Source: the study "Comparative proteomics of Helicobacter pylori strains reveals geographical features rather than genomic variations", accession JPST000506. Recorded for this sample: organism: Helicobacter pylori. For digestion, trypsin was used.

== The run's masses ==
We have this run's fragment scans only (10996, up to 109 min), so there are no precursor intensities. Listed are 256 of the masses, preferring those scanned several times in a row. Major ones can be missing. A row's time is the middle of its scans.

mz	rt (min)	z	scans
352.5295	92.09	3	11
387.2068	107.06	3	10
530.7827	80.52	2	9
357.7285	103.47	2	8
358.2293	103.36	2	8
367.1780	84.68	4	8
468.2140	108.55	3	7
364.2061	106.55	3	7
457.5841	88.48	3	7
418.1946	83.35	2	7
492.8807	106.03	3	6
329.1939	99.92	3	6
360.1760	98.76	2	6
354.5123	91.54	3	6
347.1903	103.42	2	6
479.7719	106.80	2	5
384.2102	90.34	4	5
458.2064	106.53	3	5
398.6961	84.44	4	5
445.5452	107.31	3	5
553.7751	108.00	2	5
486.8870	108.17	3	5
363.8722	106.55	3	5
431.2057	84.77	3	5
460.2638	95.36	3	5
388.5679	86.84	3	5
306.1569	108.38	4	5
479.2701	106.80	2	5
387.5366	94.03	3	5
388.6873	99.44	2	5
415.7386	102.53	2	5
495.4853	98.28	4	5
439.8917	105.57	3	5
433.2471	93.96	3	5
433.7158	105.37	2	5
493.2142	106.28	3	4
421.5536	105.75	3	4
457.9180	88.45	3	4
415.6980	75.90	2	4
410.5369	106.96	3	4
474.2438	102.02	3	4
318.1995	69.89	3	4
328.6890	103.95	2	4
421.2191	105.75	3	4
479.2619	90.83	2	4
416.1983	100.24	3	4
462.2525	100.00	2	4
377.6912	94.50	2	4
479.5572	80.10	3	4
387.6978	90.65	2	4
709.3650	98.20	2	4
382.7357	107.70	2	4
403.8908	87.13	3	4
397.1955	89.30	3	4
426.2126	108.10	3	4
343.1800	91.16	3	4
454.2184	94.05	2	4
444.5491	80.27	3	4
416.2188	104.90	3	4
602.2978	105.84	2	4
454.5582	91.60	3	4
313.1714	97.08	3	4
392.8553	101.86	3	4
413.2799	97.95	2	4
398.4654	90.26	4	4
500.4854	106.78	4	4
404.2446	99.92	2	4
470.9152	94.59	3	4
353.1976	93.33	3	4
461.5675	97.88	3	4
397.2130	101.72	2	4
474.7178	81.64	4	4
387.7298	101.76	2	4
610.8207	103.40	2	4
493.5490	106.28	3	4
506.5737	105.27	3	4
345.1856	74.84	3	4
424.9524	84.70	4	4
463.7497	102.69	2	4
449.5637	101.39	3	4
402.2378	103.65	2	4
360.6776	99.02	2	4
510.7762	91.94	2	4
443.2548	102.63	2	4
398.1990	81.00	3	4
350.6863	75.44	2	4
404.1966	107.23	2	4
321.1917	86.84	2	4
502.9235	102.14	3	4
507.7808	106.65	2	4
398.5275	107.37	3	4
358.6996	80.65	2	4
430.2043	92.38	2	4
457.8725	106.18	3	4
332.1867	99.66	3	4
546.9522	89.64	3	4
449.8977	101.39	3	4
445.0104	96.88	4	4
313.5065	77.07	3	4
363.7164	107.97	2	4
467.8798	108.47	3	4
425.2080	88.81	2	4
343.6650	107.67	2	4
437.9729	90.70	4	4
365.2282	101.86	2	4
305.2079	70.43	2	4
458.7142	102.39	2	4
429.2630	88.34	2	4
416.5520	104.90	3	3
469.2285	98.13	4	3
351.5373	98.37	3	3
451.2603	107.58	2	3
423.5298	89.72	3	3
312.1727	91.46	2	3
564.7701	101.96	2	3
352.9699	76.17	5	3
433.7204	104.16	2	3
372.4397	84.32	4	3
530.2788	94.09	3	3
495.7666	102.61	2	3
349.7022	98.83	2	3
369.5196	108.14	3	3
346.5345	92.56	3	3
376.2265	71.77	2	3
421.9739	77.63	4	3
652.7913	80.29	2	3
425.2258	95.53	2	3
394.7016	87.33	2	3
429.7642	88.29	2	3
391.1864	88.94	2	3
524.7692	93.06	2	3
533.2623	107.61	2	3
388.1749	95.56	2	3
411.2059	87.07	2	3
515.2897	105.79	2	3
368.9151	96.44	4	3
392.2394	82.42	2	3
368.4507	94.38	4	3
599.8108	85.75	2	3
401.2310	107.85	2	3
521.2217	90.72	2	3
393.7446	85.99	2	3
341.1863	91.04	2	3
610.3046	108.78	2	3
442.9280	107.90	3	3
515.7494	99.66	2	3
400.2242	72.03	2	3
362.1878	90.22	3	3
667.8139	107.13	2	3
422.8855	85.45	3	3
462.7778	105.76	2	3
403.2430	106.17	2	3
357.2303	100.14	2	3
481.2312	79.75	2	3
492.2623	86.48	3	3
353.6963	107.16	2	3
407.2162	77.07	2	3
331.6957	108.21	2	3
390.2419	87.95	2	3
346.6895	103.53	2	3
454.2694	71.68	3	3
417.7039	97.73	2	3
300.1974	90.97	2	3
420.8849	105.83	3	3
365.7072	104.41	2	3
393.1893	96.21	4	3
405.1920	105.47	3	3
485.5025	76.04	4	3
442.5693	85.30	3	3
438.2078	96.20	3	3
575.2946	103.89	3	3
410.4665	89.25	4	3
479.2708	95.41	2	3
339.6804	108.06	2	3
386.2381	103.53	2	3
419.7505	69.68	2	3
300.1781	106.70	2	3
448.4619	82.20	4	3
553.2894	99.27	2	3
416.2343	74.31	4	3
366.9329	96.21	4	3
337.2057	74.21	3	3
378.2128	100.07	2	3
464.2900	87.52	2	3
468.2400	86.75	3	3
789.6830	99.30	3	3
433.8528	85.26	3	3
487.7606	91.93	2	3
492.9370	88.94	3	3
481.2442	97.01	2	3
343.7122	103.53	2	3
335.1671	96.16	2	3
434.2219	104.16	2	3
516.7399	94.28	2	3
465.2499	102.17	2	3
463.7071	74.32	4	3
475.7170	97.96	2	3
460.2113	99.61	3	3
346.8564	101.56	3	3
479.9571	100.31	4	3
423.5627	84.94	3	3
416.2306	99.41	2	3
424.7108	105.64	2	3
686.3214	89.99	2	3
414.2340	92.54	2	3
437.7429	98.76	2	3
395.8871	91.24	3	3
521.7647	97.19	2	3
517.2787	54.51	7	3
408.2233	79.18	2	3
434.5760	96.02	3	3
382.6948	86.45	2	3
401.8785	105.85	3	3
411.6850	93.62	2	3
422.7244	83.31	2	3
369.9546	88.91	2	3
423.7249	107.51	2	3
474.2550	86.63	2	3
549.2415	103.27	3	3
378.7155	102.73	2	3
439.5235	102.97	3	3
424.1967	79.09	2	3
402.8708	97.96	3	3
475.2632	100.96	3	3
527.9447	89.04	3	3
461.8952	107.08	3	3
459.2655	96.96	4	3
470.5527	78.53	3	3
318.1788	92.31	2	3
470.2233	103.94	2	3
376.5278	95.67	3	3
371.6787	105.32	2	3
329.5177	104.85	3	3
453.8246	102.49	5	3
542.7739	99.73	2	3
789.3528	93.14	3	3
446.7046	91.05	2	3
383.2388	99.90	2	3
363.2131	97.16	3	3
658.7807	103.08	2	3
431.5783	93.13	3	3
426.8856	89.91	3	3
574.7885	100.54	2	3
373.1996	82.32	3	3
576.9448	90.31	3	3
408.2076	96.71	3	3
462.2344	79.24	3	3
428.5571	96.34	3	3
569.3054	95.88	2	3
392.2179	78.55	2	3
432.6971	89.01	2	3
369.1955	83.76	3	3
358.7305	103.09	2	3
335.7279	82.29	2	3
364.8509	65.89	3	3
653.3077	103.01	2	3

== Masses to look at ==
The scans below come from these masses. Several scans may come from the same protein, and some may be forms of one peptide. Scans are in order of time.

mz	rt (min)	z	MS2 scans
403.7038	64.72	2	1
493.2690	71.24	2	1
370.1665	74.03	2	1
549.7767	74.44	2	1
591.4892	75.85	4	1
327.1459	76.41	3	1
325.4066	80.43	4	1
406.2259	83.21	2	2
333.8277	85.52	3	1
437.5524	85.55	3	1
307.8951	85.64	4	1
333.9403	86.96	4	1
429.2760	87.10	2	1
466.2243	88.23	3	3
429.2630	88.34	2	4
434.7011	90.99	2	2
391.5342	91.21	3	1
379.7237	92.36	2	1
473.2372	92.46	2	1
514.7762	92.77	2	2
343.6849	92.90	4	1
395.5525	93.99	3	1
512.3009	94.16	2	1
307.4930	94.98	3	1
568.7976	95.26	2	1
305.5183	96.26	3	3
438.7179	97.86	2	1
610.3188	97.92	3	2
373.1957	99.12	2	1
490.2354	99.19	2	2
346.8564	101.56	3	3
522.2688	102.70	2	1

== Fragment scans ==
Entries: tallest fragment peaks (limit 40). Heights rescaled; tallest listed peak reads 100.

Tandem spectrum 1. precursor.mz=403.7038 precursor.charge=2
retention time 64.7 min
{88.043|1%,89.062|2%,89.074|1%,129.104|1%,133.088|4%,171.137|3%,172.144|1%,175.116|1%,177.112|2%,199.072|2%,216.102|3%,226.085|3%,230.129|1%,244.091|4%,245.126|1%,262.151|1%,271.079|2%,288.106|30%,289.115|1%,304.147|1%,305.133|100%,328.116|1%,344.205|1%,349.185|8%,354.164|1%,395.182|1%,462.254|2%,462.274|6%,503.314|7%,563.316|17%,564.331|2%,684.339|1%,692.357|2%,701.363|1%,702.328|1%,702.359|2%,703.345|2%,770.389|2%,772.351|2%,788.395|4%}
Best hit: NETISSR
Probability correct: 0.50
Could also be: NETLSSR (0.50)
I/L variants: identical fragment masses.
Protein: Non-peptidase homolog YmxG (ymxG, O25371)
Assigned peaks, assuming the first:
563.316  y5
349.185  y3
462.274  y4
244.091  b2
216.102  a2
226.085  b2-H2O
692.357  y6
175.116  y1
245.126  y2-NH3
262.151  y2
328.116  b3-NH3

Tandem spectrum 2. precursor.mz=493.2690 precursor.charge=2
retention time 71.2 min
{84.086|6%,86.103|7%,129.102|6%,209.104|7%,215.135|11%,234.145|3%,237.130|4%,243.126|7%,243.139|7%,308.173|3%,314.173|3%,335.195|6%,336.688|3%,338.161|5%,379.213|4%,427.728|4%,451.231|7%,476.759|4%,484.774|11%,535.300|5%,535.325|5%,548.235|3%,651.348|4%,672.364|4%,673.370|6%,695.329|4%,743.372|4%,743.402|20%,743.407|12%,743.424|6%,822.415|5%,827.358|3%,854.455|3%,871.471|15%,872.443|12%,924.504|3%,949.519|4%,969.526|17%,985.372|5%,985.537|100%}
Best hit: LEAHVTTSK
Probability correct: 0.99
Could also be: -
Protein: Outer membrane protein (C2842_06075, A0AAC8N2Y4)
Assigned peaks:
985.537  precursor
872.443  y8
743.407  y7
215.135  a2
451.231  b4
335.195  y3
129.102  y1-H2O
651.348  b6
672.364  y6
427.728  y8-H2O(2+)
308.173  int(AHV)
336.688  y6(2+)
234.145  y2
314.173  b3

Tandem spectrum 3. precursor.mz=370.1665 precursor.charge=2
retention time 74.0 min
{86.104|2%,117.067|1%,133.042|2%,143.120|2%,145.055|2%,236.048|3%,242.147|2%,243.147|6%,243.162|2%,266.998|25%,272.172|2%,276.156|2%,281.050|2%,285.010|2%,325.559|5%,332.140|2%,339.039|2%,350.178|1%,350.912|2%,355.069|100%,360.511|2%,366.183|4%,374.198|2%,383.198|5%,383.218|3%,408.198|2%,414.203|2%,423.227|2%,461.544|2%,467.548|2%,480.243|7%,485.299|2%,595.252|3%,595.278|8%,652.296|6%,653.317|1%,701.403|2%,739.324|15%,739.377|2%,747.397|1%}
Best hit: SGDGFEK
Probability correct: 0.90
Could also be: -
Protein: RNA polymerase sigma factor RpoD (rpoD, Q9ZMY3)
Assigned peaks:
739.324  precursor
595.278  y5
480.243  y4
652.296  y6
276.156  y2
423.227  y3
117.067  a2

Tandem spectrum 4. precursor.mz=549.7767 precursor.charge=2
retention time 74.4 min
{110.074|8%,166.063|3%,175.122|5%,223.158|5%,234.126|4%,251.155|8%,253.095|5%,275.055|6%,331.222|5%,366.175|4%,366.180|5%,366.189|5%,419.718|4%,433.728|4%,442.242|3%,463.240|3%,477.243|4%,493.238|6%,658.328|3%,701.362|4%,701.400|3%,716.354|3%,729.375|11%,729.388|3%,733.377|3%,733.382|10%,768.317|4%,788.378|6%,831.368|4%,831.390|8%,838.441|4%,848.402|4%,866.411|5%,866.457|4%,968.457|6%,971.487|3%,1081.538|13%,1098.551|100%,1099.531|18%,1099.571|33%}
Best hit: IHDLC(+57.02)ERR
Probability correct: 0.90
Could also be: -
Protein: Hydrogenase 1 small subunit (HGK51_03100, A0ABD7CBW3)
Assigned peaks:
1098.551  precursor
110.074  imm H
251.155  b2
493.238  y7(2+)
968.457  y7-NH3
175.122  y1
331.222  y2
223.158  a2
848.402  y6
831.368  y6-NH3
366.175  b3
733.377  y5
716.354  y5-NH3

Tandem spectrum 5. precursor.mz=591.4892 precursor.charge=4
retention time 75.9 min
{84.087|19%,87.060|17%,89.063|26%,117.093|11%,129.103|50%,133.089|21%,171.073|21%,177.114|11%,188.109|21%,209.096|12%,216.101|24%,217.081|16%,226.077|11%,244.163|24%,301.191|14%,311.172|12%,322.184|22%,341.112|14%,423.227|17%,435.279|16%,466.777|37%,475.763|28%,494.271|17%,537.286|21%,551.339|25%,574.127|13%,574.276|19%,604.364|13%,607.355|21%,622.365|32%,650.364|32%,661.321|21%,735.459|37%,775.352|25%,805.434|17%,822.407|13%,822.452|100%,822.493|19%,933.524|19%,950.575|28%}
Best hit: TDNNHYENNENNENSSENPK
Probability correct: 0.90
Could also be: -
Protein: Ribonuclease J (rnj, A0A7K1P1Y9)
Assigned peaks:
775.352  y7
244.163  y2
661.321  y6
574.276  y5
217.081  b2

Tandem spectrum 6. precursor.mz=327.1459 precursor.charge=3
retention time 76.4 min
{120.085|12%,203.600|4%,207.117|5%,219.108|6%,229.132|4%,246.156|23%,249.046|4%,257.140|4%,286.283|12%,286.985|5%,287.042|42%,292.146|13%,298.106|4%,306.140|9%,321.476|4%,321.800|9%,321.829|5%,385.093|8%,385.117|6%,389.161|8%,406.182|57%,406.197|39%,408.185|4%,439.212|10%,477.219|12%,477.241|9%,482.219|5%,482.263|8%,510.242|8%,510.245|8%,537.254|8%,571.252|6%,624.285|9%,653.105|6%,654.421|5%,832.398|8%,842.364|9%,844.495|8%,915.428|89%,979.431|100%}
Best hit: M(+15.99)AHFAC(+57.02)AR
Probability correct: 0.98
Could also be: -
Protein: a variant or close relative of Methionine--tRNA ligase (metG, P56127)
Assigned peaks:
406.182  y3
246.156  y2
477.219  y4
624.285  y5
832.398  y7
389.161  y3-NH3
510.242  b5-CH4SO
321.476  precursor-NH3(3+)
203.600  y3(2+)
229.132  y2-NH3
408.185  y7-NH3(2+)

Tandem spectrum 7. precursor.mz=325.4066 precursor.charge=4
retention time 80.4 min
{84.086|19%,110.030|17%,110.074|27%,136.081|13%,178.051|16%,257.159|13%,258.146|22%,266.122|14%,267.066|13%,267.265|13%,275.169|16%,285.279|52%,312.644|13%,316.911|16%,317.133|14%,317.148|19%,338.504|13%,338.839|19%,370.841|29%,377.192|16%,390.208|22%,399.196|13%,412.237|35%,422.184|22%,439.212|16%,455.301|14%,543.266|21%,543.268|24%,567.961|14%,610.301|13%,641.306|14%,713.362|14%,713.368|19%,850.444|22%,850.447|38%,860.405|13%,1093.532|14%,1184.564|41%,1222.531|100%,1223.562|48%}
Best hit: NGNYHGIMHQK
Probability correct: 0.99
Could also be: -
Protein: phospholipase D (F7218_01090, A0A7K1NYJ6)
Assigned peaks:
1184.564  y10
412.237  y3
110.074  imm H
543.268  y4
850.444  y7
258.146  y2-NH3
713.368  y6
275.169  y2
439.212  int(HGIM)
257.159  y2-H2O
338.504  y8(3+)

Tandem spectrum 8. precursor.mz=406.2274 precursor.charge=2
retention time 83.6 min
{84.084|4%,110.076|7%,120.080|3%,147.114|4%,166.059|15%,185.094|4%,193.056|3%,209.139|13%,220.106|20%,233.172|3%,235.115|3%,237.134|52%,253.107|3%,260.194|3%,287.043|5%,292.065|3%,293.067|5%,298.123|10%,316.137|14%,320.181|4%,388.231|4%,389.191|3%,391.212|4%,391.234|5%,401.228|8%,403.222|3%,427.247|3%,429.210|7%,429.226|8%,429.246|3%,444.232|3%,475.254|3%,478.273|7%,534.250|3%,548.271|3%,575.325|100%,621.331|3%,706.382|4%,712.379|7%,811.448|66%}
Best hit: VHPSMIK
Probability correct: 0.99
Could also be: -
Protein: Homoserine dehydrogenase (hom, Q9ZL20)
Assigned peaks:
575.325  y5
811.448  precursor
237.134  b2
209.139  a2
478.273  y4
712.379  y6
391.234  y3
147.114  y1
260.194  y2
534.250  b5-H2O

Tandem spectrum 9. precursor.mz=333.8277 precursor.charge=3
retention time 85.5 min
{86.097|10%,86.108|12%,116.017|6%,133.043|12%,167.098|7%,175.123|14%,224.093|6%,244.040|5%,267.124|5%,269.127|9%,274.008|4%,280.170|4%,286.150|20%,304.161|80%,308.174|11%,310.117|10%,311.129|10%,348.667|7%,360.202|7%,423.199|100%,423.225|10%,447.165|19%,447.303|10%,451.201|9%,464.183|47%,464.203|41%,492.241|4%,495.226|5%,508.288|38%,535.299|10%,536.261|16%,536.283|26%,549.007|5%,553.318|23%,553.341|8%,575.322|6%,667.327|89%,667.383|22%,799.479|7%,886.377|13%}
Best hit: (+57.02)-IHDLC(+57.02)ER
Probability correct: 0.50
Could also be: IH(+57.02)DLC(+57.02)ER (0.20)
The peaks do not settle the modification site.
Protein: Hydrogenase 1 small subunit (HGK51_03100, A0ABD7CBW3), if the peptide is right
Assigned peaks, assuming the first:
423.199  b3
304.161  y2
508.288  a4
536.283  b4
286.150  y2-H2O
447.165  y3-NH3
133.043  imm C(cam)
308.174  b2
86.097  imm L/I
348.667  b5(2+)

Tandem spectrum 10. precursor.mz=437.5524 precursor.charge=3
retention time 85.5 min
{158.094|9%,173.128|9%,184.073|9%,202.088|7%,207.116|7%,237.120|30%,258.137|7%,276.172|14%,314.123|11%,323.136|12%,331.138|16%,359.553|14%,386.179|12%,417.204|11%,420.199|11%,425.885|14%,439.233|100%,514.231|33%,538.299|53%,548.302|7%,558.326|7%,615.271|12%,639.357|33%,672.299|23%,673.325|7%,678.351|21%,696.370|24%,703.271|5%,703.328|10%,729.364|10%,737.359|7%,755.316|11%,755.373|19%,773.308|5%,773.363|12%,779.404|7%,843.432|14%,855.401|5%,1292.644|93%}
Best hit: NRN(+0.98)GATGTVYTR
Probability correct: 0.90
Could also be: N(+0.98)RNGATGTVYTR (0.10)
The peaks do not settle the modification site.
Protein: Replicative DNA helicase DnaB (dnaB, O25916)
Assigned peaks, assuming the first:
439.233  y3
538.299  y4
514.231  b5
639.357  y5
696.370  y6
672.299  b7
678.351  y6-H2O
386.179  b3
773.363  b8
158.094  y1-NH3
779.404  y7-H2O
855.401  b9-NH3

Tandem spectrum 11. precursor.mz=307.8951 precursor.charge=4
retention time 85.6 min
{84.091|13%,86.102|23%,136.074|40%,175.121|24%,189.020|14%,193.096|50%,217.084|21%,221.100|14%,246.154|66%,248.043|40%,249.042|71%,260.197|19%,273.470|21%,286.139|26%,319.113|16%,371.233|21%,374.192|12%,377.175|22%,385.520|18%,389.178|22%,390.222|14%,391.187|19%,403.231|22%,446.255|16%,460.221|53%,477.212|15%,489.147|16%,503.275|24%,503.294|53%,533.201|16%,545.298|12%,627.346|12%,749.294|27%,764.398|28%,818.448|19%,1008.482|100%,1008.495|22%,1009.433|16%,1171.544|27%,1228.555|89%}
Best hit: GYDEHTHELK
Probability correct: 0.90
Could also be: -
Protein: L-glutamate gamma-semialdehyde dehydrogenase (F7218_02085, A0A7K1NZN3)
Assigned peaks:
1008.482  y8
1228.555  precursor
193.096  a2
136.074  imm Y
764.398  y6
1171.544  y9
371.233  y3-H2O
260.197  y2
391.187  y9(3+)
627.346  y5
374.192  y6-NH3(2+)

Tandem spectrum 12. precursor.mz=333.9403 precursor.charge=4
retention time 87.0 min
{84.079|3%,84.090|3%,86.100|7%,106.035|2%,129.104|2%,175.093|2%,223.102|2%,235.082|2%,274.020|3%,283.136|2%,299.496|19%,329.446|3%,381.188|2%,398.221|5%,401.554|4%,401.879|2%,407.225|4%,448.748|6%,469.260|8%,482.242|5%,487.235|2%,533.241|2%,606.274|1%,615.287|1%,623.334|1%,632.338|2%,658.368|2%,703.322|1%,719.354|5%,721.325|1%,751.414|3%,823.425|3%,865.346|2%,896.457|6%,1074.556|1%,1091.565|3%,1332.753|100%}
Best hit: IKKPFSYANHK
Probability correct: 0.95
Could also be: -
Protein: Histidine--tRNA ligase (hisS, P56455)
Assigned peaks:
1332.753  precursor
469.260  y4
482.242  y8(2+)
398.221  y3
719.354  y6
407.225  y10(3+)
329.446  precursor-H2O(4+)
1091.565  y9
381.188  y3-NH3
129.104  y1-H2O
1074.556  y9-NH3
615.287  y5-NH3

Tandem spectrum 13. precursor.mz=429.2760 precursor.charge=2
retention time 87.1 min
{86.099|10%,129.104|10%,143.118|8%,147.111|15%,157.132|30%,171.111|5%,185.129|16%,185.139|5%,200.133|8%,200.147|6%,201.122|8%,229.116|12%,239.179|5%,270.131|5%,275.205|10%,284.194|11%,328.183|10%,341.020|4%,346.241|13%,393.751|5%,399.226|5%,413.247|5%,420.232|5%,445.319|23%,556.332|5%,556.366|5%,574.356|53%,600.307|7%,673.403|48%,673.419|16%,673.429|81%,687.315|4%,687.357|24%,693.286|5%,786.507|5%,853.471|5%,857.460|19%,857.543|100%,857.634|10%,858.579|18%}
Best hit: ALVEVAKK
Probability correct: 0.99
Could also be: -
Protein: Isoleucine--tRNA ligase (ileS, P56456)
Assigned peaks:
857.543  precursor
673.429  y6
574.356  y5
157.132  a2
445.319  y4
185.129  b2
147.111  y1
346.241  y3
229.116  int(VE)
284.194  b3
275.205  y2
86.099  imm L/I
201.122  int(VE-CO)
143.118  int(VA-CO)
393.751  y7(2+)
171.111  int(VA)
786.507  y7
399.226  int(VEVA)
413.247  b4

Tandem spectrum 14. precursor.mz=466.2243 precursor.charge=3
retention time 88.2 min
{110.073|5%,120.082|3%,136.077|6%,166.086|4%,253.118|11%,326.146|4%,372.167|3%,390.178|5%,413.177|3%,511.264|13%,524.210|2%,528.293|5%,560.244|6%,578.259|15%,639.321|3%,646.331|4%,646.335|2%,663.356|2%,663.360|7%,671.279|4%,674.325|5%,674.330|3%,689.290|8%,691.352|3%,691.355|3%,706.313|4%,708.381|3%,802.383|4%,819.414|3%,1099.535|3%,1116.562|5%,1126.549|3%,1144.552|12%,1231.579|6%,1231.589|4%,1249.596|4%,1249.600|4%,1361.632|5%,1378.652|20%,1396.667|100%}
Best hit: KRENYQSTHSF
Probability correct: 0.99
Could also be: -
Protein: Hydrogenase/urease maturation factor HypB (hypB, Q9ZKU8)
Assigned peaks:
1396.667  precursor
578.259  y5
511.264  b4-NH3
1144.552  b9
253.118  y2
689.290  y6-NH3
663.360  a5
136.077  imm Y
1231.579  b10
560.244  y5-H2O
674.325  b5-NH3
390.178  y3
1116.562  a9
110.073  imm H
528.293  b4
706.313  y6
802.383  b6-NH3
166.086  y1
326.146  int(STH)
691.352  b5
372.167  y3-H2O
1126.549  b9-H2O
413.177  int(STHS)
120.082  imm F
819.414  b6

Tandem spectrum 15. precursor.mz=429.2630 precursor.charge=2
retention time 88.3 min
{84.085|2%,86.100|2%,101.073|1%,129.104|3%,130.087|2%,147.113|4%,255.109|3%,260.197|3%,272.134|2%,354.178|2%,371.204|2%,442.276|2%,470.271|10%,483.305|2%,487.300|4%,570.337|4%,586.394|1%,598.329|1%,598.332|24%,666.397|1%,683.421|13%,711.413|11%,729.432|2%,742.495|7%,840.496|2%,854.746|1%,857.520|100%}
Best hit: DRVVQIK
Probability correct: 0.95
Could also be: -
Protein: a variant or close relative of Chaperonin GroEL (groEL, P42383)
Assigned peaks:
857.520  precursor
598.332  b5
683.421  a6
711.413  b6
470.271  b4
742.495  y6
570.337  a5
147.113  y1
260.197  y2
129.104  y1-H2O
255.109  b2-NH3
442.276  a4
371.204  b3
130.087  y1-NH3
272.134  b2
483.305  int(RVVQ)
354.178  b3-NH3
586.394  y5

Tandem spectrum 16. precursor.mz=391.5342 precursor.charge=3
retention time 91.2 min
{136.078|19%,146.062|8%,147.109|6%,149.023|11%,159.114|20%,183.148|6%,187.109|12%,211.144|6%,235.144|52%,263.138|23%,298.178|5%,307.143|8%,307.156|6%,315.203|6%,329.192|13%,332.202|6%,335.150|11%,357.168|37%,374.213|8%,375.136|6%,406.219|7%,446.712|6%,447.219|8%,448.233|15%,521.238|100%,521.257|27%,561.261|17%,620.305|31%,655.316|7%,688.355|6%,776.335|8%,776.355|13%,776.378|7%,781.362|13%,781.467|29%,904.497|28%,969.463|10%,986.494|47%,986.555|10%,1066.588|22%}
Best hit: SVPLSQNDGQK
Probability correct: 0.90
Could also be: -
Protein: Urease accessory protein UreF (ureF, A0A6F8EFB2)
Assigned peaks:
986.494  y9
159.114  a2
561.261  y5
776.355  y7
187.109  b2
969.463  y9-NH3
447.219  y4

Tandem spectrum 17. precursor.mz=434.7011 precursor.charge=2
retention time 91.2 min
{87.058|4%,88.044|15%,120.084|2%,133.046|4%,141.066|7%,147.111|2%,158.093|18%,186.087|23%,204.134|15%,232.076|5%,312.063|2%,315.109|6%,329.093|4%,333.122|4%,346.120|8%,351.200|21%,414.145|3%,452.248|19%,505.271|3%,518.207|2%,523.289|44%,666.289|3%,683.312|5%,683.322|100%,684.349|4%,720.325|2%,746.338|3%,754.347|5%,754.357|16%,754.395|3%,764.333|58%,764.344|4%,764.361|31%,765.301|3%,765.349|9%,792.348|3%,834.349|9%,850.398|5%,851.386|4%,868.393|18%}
Best hit: NAC(+57.02)ATFGK
Probability correct: 0.99
Could also be: -
Protein: a variant or close relative of Outer membrane protein (C2842_06075, A0AAC8N2Y4)
Assigned peaks:
683.322  y6
523.289  y5
186.087  b2
351.200  y3
452.248  y4
868.393  precursor
158.093  a2
754.357  y7
204.134  y2
346.120  b3
232.076  int(AC(+57.02))
333.122  int(C(+57.02)AT)
329.093  b3-NH3
666.289  y6-NH3
505.271  y5-H2O
147.111  y1
518.207  b5

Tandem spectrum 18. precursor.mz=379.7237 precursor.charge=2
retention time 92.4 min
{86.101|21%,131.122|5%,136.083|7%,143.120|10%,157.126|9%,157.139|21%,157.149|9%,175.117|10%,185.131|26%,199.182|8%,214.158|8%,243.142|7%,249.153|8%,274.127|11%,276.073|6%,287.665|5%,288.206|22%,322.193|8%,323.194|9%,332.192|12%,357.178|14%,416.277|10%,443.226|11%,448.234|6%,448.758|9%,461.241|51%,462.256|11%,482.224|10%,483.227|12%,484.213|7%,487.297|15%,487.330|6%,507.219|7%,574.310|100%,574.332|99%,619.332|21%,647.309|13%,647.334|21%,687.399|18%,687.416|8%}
Best hit: ALIENAK
Probability correct: 0.85
Could also be: -
Protein: Flagellar assembly protein FliH (B0X41_00695, A0AB36KE81)
Assigned peaks:
574.310  y5
461.241  y4
185.131  b2
687.399  y6
357.178  int(IEN)
332.192  y3
443.226  y4-H2O
287.665  y5(2+)

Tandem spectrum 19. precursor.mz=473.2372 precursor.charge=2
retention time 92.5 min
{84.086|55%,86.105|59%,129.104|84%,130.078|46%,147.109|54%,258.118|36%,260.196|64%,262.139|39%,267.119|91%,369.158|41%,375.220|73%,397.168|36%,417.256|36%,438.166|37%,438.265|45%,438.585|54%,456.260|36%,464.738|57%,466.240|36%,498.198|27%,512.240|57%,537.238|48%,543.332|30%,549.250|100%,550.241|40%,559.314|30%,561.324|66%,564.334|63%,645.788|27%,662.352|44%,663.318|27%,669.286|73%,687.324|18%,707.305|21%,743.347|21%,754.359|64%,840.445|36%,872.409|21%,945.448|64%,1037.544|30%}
Best hit: not identified

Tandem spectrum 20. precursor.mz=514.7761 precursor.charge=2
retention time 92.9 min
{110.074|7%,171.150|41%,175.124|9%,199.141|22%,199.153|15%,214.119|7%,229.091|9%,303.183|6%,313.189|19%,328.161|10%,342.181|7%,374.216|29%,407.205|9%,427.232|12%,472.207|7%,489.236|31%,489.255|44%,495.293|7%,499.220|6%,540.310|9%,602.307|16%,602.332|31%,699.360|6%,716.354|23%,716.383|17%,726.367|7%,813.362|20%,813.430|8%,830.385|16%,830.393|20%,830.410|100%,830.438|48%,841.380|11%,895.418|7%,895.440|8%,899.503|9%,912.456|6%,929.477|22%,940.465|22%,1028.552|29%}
Best hit: VVNNIDAQR
Probability correct: 0.98
Could also be: -
Protein: a variant or close relative of Menaquinone biosynthesis decarboxylase (HK440_05885, A0AAE7AT75)
Assigned peaks:
830.410  y7
171.150  a2
602.332  y5
489.236  y4
374.216  y3
1028.552  precursor
716.354  y6
199.141  b2
929.477  y8
313.189  b3
427.232  b4
328.161  int(VNN)
229.091  int(NN)
540.310  b5
214.119  int(VN)
472.207  y4-NH3
726.367  b7
303.183  y2
912.456  y8-NH3

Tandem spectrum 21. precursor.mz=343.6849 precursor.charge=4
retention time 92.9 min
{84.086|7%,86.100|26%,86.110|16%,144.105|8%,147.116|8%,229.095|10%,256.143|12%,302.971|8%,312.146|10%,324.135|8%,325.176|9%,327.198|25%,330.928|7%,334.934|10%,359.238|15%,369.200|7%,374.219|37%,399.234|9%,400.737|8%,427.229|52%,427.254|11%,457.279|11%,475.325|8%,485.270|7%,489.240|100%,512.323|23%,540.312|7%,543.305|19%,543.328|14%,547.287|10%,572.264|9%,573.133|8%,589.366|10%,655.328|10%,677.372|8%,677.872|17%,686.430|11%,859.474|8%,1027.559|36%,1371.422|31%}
Best hit: ESLQNNPNLSKK
Probability correct: 0.90
Could also be: -
Protein: Hydrogenase/urease maturation factor HypB (hypB, Q9ZKU8)
Assigned peaks:
686.430  y6
589.366  y5
572.264  b5
400.737  y7(2+)
475.325  y4

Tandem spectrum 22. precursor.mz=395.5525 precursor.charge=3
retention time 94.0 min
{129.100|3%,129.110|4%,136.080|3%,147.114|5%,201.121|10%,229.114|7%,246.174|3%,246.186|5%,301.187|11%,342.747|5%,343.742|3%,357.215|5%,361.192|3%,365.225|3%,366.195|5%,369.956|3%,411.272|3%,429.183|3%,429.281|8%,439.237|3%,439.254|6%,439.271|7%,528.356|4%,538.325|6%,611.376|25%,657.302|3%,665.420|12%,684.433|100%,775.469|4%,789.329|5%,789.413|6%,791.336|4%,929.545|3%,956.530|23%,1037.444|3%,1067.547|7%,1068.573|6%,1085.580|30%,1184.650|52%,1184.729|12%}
Best hit: VEYQHVKPGK
Probability correct: 0.99
Could also be: -
Protein: Elongation factor P (efp, P56004)
Assigned peaks:
1184.650  precursor
1085.580  y9
956.530  y8
665.420  y6
301.187  y3
201.121  a2
429.281  y4
1067.547  y9-H2O
229.114  b2
1068.573  y9-NH3
147.114  y1
528.356  y5
411.272  y4-H2O
657.302  b5

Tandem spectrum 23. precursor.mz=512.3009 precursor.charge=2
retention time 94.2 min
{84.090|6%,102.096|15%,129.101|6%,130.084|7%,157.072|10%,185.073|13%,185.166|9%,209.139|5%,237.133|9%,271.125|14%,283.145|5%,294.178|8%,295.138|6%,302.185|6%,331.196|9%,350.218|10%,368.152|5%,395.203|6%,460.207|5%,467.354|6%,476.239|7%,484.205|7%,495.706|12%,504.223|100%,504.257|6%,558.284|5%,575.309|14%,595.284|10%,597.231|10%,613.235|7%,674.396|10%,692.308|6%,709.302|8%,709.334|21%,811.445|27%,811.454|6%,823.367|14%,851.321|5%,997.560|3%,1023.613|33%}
Best hit: VIHVVGTNGK
Probability correct: 0.90
Could also be: -
Protein: Bifunctional folylpolyglutamate synthase/dihydrofolate synthase (ECC12_00700, A0A438PY77)
Assigned peaks:
811.445  y8
575.309  y6
674.396  y7
350.218  b3
185.166  a2
130.084  y1-NH3
476.239  y5
129.101  y1-H2O
558.284  y6-NH3

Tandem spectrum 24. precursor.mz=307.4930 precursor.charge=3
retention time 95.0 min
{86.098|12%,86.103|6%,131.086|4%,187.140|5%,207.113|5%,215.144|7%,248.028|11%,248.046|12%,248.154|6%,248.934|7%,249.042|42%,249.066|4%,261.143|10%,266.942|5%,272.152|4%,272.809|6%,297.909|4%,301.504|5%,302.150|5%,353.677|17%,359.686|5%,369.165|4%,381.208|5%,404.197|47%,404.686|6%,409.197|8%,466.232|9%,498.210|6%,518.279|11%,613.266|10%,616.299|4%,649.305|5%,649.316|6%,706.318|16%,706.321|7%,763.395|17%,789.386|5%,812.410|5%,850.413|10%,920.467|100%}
Best hit: LTGMHAYK
Probability correct: 0.98
Could also be: -
Protein: Polyphosphate kinase (ppk, A0A7K1NYU7)
Assigned peaks:
920.467  precursor
404.197  y7(2+)
353.677  y6(2+)
86.098  imm L/I
518.279  y4
706.321  y6
215.144  b2
649.316  y5
789.386  y7-H2O
381.208  y3

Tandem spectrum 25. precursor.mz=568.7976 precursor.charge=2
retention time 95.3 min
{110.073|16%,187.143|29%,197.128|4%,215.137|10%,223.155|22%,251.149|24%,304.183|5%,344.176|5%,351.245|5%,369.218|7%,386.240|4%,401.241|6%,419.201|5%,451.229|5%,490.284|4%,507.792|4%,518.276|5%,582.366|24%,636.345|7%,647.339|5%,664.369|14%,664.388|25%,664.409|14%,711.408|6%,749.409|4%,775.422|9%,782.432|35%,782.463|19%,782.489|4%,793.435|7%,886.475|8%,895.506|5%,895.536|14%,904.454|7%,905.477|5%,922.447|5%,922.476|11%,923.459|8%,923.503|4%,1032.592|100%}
Best hit: TLEEPPSHVK
Probability correct: 0.90
Could also be: -
Protein: DNA polymerase III subunit gamma/tau (dnaX, O25419)
Assigned peaks:
187.143  a2
110.073  imm H
664.369  y6
922.476  y8
215.137  b2
775.422  y7-H2O
793.435  y7
904.454  y8-H2O
344.176  b3
419.201  int(PPSH)
518.276  y9(2+)
647.339  y6-NH3
197.128  b2-H2O

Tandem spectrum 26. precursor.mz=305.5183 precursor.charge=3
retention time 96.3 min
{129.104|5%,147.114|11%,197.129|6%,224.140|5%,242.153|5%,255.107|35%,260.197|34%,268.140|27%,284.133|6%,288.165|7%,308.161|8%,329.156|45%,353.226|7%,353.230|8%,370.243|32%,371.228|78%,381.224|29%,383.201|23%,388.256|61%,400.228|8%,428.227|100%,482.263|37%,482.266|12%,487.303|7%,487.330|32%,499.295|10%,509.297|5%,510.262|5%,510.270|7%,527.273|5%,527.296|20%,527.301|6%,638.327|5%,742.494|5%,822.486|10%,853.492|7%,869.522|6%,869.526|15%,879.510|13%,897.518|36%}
Compared with scan 15, the neutral mass is about 57.02 Da heavier. Shared peaks include scan 15's y1, y2 and y6. Moved by the same mass: that scan's b2 to 329.156, b3 to 428.227, b4 to 527.296.
Best hit: (+57.02)-DRVVQIK
Probability correct: 0.80
Could also be: D(+57.02)RVVQIK (0.10)
The peaks do not settle the modification site.
Protein: a variant or close relative of Chaperonin GroEL (groEL, P42383)
Assigned peaks, assuming the first:
428.227  b3
371.228  y3-NH3
388.256  y3
329.156  b2
260.197  y2
487.330  y4
370.243  y3-H2O
527.296  b4
147.114  y1
400.228  a3
510.270  b4-NH3
742.494  y6
129.104  y1-H2O
638.327  b5-NH3

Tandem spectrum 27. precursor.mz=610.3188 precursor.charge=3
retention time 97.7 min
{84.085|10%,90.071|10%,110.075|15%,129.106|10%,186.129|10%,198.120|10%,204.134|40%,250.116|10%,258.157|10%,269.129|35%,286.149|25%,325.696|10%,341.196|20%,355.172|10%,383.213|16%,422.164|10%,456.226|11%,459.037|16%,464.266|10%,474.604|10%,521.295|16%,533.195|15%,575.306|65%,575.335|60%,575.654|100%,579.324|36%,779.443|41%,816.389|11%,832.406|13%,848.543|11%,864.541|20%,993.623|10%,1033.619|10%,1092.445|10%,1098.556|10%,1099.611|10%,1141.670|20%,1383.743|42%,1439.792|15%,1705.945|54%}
Best hit: no reliable match

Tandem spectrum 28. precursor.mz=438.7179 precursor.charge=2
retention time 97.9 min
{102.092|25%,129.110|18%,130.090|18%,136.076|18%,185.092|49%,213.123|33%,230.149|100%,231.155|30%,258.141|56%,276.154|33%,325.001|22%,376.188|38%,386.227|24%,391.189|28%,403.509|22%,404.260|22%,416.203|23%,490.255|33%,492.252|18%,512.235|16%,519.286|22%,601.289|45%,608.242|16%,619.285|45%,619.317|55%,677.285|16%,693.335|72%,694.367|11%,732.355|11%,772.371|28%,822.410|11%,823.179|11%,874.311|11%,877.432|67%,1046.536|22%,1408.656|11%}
Best hit: EKEVDEK
Probability correct: 0.90
Could also be: -
Protein: Flagellar protein (BB468_05195, A0AB36S3W0)
Assigned peaks:
230.149  a2
258.141  b2
601.289  b5
619.285  y5
276.154  y2
490.255  y4
391.189  y3

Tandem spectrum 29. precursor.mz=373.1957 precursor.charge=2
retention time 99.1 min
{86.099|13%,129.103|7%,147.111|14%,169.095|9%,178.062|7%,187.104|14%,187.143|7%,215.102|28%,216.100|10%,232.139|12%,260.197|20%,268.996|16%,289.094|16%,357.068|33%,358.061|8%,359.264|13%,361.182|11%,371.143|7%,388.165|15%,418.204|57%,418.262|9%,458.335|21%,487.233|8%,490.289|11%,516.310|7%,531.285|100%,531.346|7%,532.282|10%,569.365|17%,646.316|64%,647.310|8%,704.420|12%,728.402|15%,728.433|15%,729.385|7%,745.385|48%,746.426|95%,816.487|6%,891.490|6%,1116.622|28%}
Best hit: VDLGEGR
Probability correct: 0.99
Could also be: -
Protein: Methionine--tRNA ligase (metG, P56127)
Assigned peaks:
531.285  y5
646.316  y6
418.204  y4
745.385  precursor
215.102  b2
187.104  a2
232.139  y2
361.182  y3

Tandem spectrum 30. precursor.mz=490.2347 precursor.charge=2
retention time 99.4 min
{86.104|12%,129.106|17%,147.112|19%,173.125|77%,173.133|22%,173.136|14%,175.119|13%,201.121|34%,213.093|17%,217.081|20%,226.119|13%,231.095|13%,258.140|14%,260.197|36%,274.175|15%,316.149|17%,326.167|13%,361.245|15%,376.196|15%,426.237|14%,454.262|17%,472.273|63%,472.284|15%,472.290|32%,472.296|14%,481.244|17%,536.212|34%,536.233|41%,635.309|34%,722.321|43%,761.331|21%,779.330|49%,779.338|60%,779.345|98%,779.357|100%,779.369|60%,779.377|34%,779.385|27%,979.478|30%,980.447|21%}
Best hit: SLGSVC(+57.02)SGGR
Probability correct: 0.99
Could also be: -
Protein: Histidine--tRNA ligase (hisS, P56455)
Assigned peaks:
779.345  y8
722.321  y7
536.233  y5
201.121  b2
761.331  y8-H2O
376.196  y4
426.237  b5-H2O
258.140  b3
175.119  y1

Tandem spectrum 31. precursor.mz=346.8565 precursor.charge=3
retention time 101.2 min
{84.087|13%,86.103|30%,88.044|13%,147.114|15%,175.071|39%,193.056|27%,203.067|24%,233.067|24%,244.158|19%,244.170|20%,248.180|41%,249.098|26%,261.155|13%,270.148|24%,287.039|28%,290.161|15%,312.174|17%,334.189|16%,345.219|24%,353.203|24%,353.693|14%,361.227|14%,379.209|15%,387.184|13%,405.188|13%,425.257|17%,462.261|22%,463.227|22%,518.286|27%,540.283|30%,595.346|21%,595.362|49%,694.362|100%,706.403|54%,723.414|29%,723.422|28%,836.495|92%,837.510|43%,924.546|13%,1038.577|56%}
Best hit: DSIQHITPK
Probability correct: 0.90
Could also be: -
Protein: Putative type I restriction-modification system specificity subunit S (hsdS4/5, D2KHV7)
Assigned peaks:
694.362  b6
836.495  y7
706.403  y6-NH3
595.362  y5
175.071  a2
723.414  y6
203.067  b2
345.219  y3
353.203  y6-H2O(2+)
462.261  y8(2+)
244.170  y2
147.114  y1
379.209  int(IQH)
353.693  y6-NH3(2+)

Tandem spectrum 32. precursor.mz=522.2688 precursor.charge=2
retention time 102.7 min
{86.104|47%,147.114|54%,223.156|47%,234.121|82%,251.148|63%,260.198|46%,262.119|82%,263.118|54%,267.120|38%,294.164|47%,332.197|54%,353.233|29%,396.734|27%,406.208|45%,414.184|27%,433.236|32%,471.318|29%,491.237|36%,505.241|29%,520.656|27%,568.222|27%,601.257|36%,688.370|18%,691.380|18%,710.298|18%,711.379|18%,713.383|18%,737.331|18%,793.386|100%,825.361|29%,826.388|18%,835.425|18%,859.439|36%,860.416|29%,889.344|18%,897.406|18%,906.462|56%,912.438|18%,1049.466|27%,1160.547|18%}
Best hit: HLSSWTNAK
Probability correct: 0.98
Could also be: -
Protein: Probable nicotinate-nucleotide adenylyltransferase (nadD, O25895)
Assigned peaks:
793.386  y7
251.148  b2
906.462  y8
147.114  y1
332.197  y3
223.156  a2
433.236  y4
826.388  b7
897.406  b8

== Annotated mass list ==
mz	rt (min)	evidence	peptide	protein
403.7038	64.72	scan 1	NETISSR (I or L uncertain)	ymxG
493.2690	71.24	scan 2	LEAHVTTSK	Outer membrane protein (A0AAC8N2Y4)
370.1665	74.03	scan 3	SGDGFEK	rpoD
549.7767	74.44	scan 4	IHDLC(+57.02)ERR	Hydrogenase 1 small subunit (A0ABD7CBW3)
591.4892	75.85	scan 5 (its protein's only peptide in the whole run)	TDNNHYENNENNENSSENPK	rnj (rests on one peptide)
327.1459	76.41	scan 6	M(+15.99)AHFAC(+57.02)AR	a variant or close relative of metG
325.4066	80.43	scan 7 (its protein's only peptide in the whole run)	NGNYHGIMHQK	phospholipase D (A0A7K1NYJ6) (rests on one peptide)
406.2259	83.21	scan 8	VHPSMIK	hom
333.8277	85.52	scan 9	(+57.02)-IHDLC(+57.02)ER (uncertain)	Hydrogenase 1 small subunit (A0ABD7CBW3), if the peptide is right
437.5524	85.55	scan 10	NRN(+0.98)GATGTVYTR (site uncertain)	dnaB
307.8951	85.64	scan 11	GYDEHTHELK	L-glutamate gamma-semialdehyde dehydrogenase (A0A7K1NZN3)
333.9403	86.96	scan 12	IKKPFSYANHK	hisS
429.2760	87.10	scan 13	ALVEVAKK	ileS
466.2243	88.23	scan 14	KRENYQSTHSF	hypB
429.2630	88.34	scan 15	DRVVQIK	a variant or close relative of groEL
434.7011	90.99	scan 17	NAC(+57.02)ATFGK	a variant or close relative of Outer membrane protein (A0AAC8N2Y4)
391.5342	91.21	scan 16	SVPLSQNDGQK	ureF
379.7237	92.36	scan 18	ALIENAK	Flagellar assembly protein FliH (A0AB36KE81)
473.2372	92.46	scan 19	unknown	-
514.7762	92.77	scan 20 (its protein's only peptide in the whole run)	VVNNIDAQR	a variant or close relative of Menaquinone biosynthesis decarboxylase (A0AAE7AT75) (rests on one peptide)
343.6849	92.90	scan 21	ESLQNNPNLSKK	hypB
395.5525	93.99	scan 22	VEYQHVKPGK	efp
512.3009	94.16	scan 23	VIHVVGTNGK	Bifunctional folylpolyglutamate synthase/dihydrofolate synthase (A0A438PY77)
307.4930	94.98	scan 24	LTGMHAYK	ppk
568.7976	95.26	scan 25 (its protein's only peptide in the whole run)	TLEEPPSHVK	dnaX (rests on one peptide)
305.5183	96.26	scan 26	(+57.02)-DRVVQIK (site uncertain)	a variant or close relative of groEL
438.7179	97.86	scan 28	EKEVDEK	Flagellar protein (A0AB36S3W0)
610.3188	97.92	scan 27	unknown	-
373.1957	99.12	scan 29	VDLGEGR	metG
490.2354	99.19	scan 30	SLGSVC(+57.02)SGGR	hisS
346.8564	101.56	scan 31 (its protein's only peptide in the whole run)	DSIQHITPK	hsdS4/5 (rests on one peptide)
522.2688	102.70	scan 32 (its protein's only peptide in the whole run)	HLSSWTNAK	nadD (rests on one peptide)

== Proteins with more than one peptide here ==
- Scans 2 and 17: 2 peptides of Outer membrane protein (C2842_06075, A0AAC8N2Y4) or of its close relatives.
- Scans 6 and 29: 2 peptides of Methionine--tRNA ligase (metG, P56127) or of its close relatives.
- Scans 12 and 30: 2 peptides of Histidine--tRNA ligase (hisS, P56455). These scans cover residues 295-304 and 384-394 of its 442 residues.
- Scans 14 and 21: 2 peptides of Hydrogenase/urease maturation factor HypB (hypB, Q9ZKU8). These scans cover residues 7-18 and 232-242 of its 242 residues.